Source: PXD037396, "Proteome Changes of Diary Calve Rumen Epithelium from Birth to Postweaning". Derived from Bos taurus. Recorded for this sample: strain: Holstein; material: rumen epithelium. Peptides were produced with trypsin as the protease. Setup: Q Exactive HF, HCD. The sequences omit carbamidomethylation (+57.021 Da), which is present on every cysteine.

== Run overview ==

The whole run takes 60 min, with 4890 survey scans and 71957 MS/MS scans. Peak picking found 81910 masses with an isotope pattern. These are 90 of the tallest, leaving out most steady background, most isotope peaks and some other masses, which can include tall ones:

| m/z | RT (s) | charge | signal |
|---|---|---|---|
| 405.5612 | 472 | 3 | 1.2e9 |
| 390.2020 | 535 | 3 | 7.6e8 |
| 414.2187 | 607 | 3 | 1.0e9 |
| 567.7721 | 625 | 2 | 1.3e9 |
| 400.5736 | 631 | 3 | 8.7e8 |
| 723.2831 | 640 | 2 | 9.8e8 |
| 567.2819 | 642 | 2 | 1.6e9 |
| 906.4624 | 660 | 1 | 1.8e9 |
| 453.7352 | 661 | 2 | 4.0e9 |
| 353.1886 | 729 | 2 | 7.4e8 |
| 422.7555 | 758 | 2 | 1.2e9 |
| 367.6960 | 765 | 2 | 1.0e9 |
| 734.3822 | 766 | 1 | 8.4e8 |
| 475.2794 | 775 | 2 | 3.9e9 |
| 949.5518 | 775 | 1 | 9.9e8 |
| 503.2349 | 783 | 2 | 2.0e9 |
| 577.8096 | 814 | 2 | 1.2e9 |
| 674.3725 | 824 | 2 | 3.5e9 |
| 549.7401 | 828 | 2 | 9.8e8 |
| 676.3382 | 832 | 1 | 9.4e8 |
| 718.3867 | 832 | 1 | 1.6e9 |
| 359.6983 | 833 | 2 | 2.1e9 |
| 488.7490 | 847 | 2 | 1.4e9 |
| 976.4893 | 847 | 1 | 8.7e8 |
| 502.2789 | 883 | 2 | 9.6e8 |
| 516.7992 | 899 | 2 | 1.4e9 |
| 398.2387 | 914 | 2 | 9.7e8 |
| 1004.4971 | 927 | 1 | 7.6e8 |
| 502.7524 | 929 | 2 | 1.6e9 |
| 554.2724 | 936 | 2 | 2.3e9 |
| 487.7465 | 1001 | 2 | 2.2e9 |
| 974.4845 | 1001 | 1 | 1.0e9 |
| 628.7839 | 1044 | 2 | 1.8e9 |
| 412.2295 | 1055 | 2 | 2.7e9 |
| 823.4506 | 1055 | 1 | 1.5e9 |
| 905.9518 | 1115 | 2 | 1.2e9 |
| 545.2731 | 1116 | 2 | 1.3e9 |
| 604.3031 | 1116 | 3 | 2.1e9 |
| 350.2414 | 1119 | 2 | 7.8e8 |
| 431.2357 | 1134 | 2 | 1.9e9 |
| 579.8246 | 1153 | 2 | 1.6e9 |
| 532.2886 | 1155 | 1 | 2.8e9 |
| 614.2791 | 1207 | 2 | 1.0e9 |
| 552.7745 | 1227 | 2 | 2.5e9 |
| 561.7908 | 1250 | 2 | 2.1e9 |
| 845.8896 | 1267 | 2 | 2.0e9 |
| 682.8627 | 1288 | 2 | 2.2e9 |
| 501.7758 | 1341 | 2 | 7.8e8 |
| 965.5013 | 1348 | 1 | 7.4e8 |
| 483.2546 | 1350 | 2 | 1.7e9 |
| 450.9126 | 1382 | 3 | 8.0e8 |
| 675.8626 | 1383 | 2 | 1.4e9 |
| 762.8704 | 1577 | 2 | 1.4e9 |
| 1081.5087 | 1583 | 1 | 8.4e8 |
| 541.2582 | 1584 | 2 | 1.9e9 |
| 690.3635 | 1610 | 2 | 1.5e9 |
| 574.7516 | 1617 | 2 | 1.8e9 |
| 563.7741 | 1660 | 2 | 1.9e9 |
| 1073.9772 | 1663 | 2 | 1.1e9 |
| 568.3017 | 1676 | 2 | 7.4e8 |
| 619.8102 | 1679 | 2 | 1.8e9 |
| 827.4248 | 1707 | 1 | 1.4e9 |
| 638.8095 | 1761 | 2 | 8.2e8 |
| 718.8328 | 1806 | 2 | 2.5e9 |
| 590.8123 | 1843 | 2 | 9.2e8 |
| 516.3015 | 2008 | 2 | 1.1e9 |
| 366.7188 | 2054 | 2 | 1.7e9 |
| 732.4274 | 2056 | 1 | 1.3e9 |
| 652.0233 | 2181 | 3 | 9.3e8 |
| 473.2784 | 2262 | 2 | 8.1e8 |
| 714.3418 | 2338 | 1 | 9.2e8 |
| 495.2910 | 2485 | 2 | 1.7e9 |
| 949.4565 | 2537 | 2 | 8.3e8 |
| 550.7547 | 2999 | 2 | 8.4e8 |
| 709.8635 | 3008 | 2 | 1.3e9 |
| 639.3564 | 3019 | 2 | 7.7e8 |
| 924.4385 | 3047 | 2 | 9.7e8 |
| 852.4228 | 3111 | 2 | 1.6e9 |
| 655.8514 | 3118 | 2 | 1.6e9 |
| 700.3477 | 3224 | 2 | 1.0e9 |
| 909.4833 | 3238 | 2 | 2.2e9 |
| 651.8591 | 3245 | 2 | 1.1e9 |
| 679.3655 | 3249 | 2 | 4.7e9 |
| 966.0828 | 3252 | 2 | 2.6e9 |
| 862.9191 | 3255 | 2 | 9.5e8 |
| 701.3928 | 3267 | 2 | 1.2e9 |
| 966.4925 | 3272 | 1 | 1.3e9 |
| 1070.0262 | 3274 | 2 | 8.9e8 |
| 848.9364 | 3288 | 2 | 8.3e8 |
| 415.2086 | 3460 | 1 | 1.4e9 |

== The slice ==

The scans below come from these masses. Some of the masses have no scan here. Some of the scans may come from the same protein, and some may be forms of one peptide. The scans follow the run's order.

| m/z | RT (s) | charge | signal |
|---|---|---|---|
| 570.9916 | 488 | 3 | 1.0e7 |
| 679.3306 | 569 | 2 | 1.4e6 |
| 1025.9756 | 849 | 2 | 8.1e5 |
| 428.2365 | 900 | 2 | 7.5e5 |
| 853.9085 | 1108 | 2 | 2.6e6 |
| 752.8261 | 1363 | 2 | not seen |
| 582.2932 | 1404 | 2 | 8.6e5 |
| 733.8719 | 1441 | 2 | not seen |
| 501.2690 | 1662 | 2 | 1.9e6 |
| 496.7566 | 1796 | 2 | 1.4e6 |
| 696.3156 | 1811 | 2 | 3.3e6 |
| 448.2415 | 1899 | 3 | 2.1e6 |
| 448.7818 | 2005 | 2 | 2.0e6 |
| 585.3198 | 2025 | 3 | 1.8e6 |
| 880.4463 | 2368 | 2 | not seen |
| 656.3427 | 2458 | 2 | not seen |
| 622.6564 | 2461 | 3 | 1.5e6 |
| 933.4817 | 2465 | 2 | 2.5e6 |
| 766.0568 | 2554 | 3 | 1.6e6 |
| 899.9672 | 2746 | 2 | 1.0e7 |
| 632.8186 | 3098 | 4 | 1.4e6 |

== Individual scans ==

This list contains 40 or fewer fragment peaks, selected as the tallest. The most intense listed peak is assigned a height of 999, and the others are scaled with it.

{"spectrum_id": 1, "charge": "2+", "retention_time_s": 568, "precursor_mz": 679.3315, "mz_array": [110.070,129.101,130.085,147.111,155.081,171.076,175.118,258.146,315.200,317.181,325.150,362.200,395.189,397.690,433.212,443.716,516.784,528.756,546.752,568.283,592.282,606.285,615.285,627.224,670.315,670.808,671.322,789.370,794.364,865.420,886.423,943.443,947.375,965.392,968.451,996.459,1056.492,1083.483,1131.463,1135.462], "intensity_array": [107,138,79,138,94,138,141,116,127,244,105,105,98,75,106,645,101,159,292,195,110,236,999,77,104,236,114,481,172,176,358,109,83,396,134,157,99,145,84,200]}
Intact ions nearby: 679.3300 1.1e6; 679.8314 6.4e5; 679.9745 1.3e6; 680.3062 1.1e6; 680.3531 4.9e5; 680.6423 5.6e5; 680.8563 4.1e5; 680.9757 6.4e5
Shortlist:
- NREPAPEAMSQK: 99%
Annotation:
  129.101 y1-H2O
  130.085 y1-NH3
  147.111 y1
  258.146 y2-NH3
  362.200 y3
  395.189 int EPAP
  397.690 b7^2+
  433.212 b8^2+
  568.283 b5
  606.285 b11^2+
  670.315 p-H2O^2+
  670.808 p-NH3^2+
  794.364 b7
  865.420 b8
  996.459 b9
  1083.483 b10

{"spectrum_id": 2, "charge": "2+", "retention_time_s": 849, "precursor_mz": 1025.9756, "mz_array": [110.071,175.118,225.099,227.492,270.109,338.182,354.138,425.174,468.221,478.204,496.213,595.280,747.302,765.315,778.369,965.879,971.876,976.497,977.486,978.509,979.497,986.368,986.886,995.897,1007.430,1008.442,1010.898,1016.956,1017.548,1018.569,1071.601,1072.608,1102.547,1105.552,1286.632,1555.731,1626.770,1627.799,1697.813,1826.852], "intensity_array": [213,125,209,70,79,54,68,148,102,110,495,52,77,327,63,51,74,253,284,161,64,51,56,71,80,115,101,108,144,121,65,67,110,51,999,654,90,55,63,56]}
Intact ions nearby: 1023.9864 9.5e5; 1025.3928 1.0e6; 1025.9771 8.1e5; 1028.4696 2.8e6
Shortlist:
- HSEAAPGDPSPASSSLQEQR: 90%
Annotation:
  110.071 H immonium
  175.118 y1
  225.099 b2
  270.109 int PGD
  354.138 b3
  425.174 b4
  468.221 a5
  478.204 b5-H2O
  496.213 b5
  747.302 b8-H2O
  765.315 b8
  778.369 y15^2+
  1102.547 y10
  1286.632 y12
  1555.731 y15
  1626.770 y16
  1697.813 y17
  1826.852 y18

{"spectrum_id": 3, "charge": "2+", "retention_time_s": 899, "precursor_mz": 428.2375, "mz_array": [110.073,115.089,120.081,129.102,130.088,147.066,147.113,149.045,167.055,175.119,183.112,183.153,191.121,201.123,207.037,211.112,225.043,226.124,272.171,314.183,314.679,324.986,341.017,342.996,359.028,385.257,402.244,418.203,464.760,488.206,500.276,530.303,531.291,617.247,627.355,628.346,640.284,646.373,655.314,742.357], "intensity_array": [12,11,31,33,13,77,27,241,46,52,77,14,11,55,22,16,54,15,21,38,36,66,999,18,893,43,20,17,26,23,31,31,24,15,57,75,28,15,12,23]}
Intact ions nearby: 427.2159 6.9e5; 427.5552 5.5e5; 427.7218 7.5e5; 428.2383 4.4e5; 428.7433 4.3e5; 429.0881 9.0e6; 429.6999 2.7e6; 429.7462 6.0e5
Shortlist:
- EVPQLNR: 90%
Annotation:
  175.119 y1
  201.123 a2
  314.183 y5^2+
  402.244 y3
  530.303 y4
  627.355 y5

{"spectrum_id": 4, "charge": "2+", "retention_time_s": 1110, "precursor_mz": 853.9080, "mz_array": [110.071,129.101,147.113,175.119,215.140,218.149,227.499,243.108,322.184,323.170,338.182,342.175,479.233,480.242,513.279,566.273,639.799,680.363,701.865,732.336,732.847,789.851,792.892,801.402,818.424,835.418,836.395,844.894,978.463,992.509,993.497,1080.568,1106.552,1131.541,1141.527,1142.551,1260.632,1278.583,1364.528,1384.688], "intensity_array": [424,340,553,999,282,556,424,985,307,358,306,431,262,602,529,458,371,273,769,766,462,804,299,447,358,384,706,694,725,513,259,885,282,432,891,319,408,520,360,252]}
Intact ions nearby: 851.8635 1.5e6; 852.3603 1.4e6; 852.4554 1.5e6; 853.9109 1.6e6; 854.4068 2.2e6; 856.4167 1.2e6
Shortlist:
- KN(deam)GQHYCGASLISDR: 90%
Annotation:
  110.071 H immonium
  175.119 y1
  566.273 b5
  639.799 y11^2+
  732.336 y13^2+
  789.851 y14^2+
  801.402 y8-NH3
  818.424 y8
  844.894 p-H2O^2+
  978.463 y9
  1141.527 y10
  1278.583 y11

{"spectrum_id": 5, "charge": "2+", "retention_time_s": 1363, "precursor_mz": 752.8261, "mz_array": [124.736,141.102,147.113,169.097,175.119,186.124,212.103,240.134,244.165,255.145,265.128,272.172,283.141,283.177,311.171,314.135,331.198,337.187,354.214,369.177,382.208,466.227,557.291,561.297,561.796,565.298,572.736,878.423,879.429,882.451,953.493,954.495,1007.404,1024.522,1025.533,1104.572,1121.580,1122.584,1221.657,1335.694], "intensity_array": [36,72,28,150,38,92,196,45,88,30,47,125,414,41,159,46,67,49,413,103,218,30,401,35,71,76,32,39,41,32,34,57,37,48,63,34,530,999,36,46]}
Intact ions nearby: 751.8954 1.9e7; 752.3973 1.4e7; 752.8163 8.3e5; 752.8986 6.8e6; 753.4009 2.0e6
Shortlist:
- VFNHNDMDDLER: 90%
Annotation:
  175.119 y1
  572.736 y9^2+
  1007.404 y8
Probable second peptide in the scan: APNVPAAEPVPESPK, charge 2, m/z 751.90; its peaks: y1 147.113, b2 169.097, y2 244.165, b3 283.141, y3 331.198, b4 382.208, y5 557.291, y8 882.451, y9 953.493, y11 1121.580

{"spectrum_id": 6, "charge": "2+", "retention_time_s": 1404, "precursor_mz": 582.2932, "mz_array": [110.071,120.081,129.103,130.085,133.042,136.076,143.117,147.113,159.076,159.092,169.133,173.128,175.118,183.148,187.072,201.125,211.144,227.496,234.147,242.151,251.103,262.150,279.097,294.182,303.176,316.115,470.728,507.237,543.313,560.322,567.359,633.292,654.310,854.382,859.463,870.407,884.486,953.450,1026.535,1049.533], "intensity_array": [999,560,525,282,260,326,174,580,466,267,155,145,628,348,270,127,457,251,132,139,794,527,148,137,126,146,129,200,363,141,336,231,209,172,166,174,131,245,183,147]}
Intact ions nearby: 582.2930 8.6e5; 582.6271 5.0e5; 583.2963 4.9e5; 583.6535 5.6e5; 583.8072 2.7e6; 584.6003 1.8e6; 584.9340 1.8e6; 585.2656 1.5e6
Shortlist:
- HGLYQDGVFK: 75%
Annotation:
  110.071 H immonium
  120.081 F immonium
  129.103 y1-H2O
  130.085 y1-NH3
  136.076 Y immonium
  147.113 y1
  294.182 y2
  870.407 b8
  1026.535 y9

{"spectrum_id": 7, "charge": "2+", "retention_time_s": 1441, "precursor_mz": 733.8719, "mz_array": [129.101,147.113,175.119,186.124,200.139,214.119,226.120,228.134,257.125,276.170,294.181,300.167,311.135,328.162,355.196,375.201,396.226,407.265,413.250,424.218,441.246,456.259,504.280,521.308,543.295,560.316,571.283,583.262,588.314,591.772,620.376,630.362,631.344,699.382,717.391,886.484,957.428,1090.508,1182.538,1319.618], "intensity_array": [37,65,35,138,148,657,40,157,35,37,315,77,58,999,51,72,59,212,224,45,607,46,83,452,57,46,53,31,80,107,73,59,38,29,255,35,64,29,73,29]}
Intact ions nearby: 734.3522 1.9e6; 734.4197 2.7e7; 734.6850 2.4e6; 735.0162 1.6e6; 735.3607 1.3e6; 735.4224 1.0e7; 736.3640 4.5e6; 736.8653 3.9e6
Shortlist:
- LGLPQDQEEPSPR isolated at M+1: 60%
Annotation:
  175.119 y1
  456.259 y4
  583.262 y10-NH3^2+
  591.772 y10^2+
  957.428 y8
  1090.508 b10-NH3
  1182.538 y10

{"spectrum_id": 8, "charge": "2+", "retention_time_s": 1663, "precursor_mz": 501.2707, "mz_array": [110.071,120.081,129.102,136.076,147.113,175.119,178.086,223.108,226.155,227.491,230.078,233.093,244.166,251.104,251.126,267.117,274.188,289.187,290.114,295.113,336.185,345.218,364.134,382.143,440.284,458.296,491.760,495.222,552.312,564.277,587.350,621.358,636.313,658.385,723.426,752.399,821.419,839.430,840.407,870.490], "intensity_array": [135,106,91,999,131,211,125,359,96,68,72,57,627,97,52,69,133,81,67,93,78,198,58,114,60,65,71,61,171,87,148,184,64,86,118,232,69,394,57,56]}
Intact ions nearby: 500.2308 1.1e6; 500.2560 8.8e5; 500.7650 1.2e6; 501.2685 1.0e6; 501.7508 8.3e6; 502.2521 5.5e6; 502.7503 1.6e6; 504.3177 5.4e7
Shortlist:
- MFNALIHR: 90%
Annotation:
  110.071 H immonium
  120.081 F immonium
  175.119 y1
  723.426 y6
  870.490 y7

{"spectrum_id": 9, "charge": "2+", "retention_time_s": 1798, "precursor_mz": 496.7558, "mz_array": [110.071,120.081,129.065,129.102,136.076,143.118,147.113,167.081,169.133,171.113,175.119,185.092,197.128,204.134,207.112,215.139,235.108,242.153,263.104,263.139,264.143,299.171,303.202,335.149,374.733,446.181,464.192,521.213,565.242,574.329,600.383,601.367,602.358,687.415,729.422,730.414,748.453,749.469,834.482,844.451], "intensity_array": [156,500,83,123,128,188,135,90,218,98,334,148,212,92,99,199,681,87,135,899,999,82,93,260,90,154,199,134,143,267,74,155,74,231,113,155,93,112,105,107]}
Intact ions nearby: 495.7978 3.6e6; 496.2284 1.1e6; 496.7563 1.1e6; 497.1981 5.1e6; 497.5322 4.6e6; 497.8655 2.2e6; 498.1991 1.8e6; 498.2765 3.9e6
Shortlist:
- DFEGIQVGK: 99%
Annotation:
  120.081 F immonium
  129.102 y1-H2O
  147.113 y1
  204.134 y2
  235.108 a2
  263.104 b2
  299.171 int GIQ
  303.202 y3
  601.367 y6
  730.414 y7

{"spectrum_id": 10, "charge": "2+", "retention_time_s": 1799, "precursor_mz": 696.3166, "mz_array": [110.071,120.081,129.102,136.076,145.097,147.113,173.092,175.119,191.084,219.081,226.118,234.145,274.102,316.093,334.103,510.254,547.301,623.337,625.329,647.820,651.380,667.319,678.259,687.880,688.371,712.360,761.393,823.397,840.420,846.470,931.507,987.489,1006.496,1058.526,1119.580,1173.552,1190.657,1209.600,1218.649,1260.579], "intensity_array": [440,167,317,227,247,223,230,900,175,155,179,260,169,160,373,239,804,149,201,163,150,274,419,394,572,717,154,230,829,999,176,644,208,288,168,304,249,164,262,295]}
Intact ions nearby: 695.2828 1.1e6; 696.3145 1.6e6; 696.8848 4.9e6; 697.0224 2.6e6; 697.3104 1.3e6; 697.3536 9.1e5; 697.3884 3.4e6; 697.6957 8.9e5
Shortlist:
- MSDAFQSSSIYR: 99%
Annotation:
  120.081 F immonium
  136.076 Y immonium
  175.119 y1
  191.084 a2
  219.081 b2
  274.102 int SDA
  316.093 b3-H2O
  334.103 b3
  625.329 y5
  712.360 y6
  823.397 y7-NH3
  840.420 y7
  987.489 y8
  1058.526 y9
  1173.552 y10
  1260.579 y11

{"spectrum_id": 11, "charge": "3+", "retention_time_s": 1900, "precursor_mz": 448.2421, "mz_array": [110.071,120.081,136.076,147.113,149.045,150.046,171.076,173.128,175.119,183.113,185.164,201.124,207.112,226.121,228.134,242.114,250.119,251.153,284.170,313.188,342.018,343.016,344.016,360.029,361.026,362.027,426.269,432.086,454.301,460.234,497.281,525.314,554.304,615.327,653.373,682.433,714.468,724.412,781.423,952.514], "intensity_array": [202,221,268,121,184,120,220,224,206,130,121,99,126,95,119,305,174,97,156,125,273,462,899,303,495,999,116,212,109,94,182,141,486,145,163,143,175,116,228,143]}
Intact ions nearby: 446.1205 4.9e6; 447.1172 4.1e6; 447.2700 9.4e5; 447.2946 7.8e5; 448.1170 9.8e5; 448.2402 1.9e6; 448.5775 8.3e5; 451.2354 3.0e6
Shortlist:
- LNYAENLLQHK: 90%
Annotation:
  110.071 H immonium
  136.076 Y immonium
  147.113 y1
  228.134 b2
  284.170 y2
  525.314 y4
  615.327 y10^2+
  952.514 y8

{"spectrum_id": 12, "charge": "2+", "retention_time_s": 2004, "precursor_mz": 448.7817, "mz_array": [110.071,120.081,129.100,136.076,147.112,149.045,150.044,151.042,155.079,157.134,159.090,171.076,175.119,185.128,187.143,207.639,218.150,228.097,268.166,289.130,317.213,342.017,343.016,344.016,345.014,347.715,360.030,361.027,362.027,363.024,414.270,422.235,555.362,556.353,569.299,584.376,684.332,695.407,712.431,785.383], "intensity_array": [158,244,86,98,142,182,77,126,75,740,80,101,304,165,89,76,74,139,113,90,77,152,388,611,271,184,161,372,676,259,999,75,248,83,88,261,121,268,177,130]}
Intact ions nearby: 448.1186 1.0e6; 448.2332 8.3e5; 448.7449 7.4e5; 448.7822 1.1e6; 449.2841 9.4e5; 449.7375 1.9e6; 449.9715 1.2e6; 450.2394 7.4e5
Shortlist:
- ALQGIPGLK: 99%
Annotation:
  129.100 y1-H2O
  147.112 y1
  157.134 a2
  185.128 b2
  207.639 y4^2+
  268.166 int GIP
  414.270 y4
  584.376 y6
  695.407 y7-NH3
  712.431 y7

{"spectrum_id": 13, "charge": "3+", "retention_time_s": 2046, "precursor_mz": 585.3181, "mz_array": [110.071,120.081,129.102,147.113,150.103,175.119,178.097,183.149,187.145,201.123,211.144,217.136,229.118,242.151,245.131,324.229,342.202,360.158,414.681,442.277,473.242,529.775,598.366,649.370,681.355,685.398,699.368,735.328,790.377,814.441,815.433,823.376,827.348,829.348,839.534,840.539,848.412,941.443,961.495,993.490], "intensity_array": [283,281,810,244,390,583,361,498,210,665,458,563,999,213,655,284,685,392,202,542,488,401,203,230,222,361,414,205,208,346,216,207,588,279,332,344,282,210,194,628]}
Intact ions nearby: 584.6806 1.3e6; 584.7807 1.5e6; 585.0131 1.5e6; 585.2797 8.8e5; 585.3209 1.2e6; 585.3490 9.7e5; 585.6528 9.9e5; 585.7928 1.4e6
Shortlist:
- KPDSGLTLQESGVPGLR: 90%
Annotation:
  175.119 y1
  442.277 y4
  598.366 y6
  681.355 b7-H2O
  685.398 y7
  699.368 b7
  814.441 y8

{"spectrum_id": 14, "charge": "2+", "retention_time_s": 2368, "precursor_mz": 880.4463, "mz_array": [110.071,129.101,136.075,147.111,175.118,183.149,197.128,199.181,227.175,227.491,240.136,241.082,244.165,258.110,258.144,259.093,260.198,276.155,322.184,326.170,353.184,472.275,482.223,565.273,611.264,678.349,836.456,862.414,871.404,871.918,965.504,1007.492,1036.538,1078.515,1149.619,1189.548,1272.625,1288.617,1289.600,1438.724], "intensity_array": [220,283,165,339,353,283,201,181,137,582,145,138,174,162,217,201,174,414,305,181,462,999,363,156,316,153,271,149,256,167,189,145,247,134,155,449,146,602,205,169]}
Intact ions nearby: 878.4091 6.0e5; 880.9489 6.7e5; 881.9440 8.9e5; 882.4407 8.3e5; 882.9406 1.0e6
Shortlist:
- (pyro)-QLQEELAEHQVPVEK: 99%
Annotation:
  110.071 H immonium
  129.101 y1-H2O
  147.111 y1
  197.128 a2
  241.082 int EE-H2O
  258.144 y2-H2O
  259.093 int EE
  276.155 y2
  326.170 int PVE
  353.184 b3
  472.275 y4
  482.223 b4
  611.264 b5
  836.456 y7
  871.918 p-NH3^2+
  965.504 y8
  1036.538 y9
  1149.619 y10
  1189.548 b10
  1288.617 b11

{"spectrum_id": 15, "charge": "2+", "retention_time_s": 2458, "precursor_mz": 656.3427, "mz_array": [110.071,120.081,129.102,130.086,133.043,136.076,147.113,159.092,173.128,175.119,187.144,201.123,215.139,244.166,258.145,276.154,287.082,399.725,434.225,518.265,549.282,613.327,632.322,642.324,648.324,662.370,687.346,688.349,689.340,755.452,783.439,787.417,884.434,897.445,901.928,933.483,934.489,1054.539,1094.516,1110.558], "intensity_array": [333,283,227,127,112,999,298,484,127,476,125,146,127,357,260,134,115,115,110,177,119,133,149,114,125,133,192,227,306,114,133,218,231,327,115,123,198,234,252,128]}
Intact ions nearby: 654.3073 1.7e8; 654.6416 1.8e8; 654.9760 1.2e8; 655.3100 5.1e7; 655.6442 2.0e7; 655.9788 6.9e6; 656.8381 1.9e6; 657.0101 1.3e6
Shortlist:
- SGIGLSSYLSAEK: 90%
Annotation:
  129.102 y1-H2O
  130.086 y1-NH3
  136.076 Y immonium
  147.113 y1
  258.145 b3
  276.154 y2
  434.225 y4
  884.434 y8
  1054.539 y10

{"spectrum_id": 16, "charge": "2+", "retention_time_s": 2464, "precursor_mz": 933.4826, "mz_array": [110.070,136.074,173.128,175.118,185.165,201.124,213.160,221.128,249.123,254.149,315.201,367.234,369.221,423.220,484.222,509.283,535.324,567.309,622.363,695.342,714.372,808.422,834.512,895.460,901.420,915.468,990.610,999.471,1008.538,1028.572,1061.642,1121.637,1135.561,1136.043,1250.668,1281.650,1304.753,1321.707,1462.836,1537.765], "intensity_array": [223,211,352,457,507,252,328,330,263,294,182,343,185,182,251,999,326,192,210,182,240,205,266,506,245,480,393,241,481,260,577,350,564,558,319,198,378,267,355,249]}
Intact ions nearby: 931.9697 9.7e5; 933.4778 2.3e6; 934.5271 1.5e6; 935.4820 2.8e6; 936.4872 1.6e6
Shortlist:
- SLQDTAELLSLENHPAK: 99%
Annotation:
  110.070 H immonium
  173.128 a2
  201.124 b2
  315.201 y3
  695.342 y6
  808.422 y7
  895.460 y8
  1008.538 y9
  1121.637 y10
  1250.668 y11
  1321.707 y12
  1537.765 y14
Probable second peptide in the scan: YLQGTGSVAGVVLLPAGHK, charge 2, m/z 934.03; its peaks: y5 509.283, y6 622.363, y8 834.512, y10 990.610, y11 1061.642, y14 1304.753, y16 1462.836

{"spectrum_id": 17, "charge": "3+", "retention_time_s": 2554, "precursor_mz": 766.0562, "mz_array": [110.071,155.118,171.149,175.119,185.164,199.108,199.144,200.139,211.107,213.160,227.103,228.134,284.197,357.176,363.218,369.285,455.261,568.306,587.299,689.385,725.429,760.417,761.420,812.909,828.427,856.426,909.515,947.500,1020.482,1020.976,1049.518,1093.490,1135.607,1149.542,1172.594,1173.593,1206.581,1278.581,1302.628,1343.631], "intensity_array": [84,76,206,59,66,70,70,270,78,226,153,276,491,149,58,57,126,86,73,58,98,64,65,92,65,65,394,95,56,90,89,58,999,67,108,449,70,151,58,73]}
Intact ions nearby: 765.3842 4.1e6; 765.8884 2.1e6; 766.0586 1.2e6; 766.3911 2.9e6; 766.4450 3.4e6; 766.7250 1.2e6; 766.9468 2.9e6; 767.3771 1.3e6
Shortlist:
- VVGESISPALHLQLEETTGCR: 90%
Annotation:
  110.071 H immonium
  171.149 a2
  175.119 y1
  199.144 b2
  812.909 y14^2+
  856.426 y15^2+
  1049.518 y19^2+
  1093.490 y9
  1206.581 y10
  1343.631 y11
Probable second peptide in the scan: VLALPEPSPAAPTLR, charge 2, m/z 766.44; its peaks: b2 213.160, b3 284.197, y7 725.429, y9 909.515, y11 1135.607

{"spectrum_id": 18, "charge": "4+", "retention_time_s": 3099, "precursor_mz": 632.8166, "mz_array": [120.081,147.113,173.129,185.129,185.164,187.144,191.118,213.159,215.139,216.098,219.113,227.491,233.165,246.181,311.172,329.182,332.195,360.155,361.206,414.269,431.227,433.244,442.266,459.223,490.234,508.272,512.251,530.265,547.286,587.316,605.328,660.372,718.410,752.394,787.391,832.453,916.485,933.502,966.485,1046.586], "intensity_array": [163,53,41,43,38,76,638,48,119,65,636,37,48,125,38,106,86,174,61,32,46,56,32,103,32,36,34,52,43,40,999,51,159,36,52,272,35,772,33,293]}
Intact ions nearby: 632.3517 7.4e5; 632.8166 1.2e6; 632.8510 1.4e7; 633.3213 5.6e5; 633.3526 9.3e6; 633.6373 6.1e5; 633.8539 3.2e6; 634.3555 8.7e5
Shortlist: none found

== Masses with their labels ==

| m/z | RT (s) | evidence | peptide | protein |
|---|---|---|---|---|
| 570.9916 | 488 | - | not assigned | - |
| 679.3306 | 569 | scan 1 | NREPAPEAMSQK | SARG |
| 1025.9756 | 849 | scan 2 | HSEAAPGDPSPASSSLQEQR | SARG |
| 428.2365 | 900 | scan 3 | EVPQLNR | TFRC |
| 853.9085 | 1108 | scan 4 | KN(deam)GQHYCGASLISDR | TMPRSS11BNL |
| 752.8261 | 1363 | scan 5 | VFNHNDMDDLER | SPTLC1 |
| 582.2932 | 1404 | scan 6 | HGLYQDGVFK (uncertain) | AKTIP, if the peptide is right |
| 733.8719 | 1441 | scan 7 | LGLPQDQEEPSPR isolated at M+1 (uncertain) | SARG, if the peptide is right |
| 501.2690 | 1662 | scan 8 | MFNALIHR | MACF1 |
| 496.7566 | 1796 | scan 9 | DFEGIQVGK | SARG |
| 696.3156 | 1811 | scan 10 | MSDAFQSSSIYR | TMPRSS11BNL |
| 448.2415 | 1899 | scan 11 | LNYAENLLQHK | AACS |
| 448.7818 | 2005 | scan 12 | ALQGIPGLK | SPTLC1 |
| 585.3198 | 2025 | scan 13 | KPDSGLTLQESGVPGLR | SARG |
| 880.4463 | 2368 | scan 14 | (pyro)-QLQEELAEHQVPVEK | MACF1 |
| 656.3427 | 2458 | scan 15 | SGIGLSSYLSAEK | SARG |
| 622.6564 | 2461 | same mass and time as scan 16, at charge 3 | SLQDTAELLSLENHPAK | MACF1 |
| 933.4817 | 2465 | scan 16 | SLQDTAELLSLENHPAK | MACF1 |
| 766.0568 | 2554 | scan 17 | VVGESISPALHLQLEETTGCR | SPTLC1 |
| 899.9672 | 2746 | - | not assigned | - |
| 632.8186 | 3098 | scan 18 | not assigned | - |

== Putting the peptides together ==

- Scans 1, 2, 9, 13 and 15: 5 peptides of Specifically androgen-regulated gene protein (SARG, A5D7K1). These scans cover residues 238-249, 325-344, 455-471, 483-495 and 534-542 of its 597 residues. Scan 7 may belong here too.
- Scans 4 and 10: 2 peptides of Transmembrane protease serine (TMPRSS11BNL, A0A3Q1MRJ0). These scans cover residues 82-93 and 204-218 of its 416 residues.
- Scans 5, 12 and 17: 3 peptides of Serine palmitoyltransferase 1 (SPTLC1, Q3MHG1). These scans cover residues 208-219 and 376-405 of its 473 residues.
- Scans 8, 14 and 16: 3 peptides of Microtubule actin crosslinking factor 1 (MACF1, A0AAA9S484). These scans cover residues 186-193, 696-712 and 3969-3983 of its 7426 residues.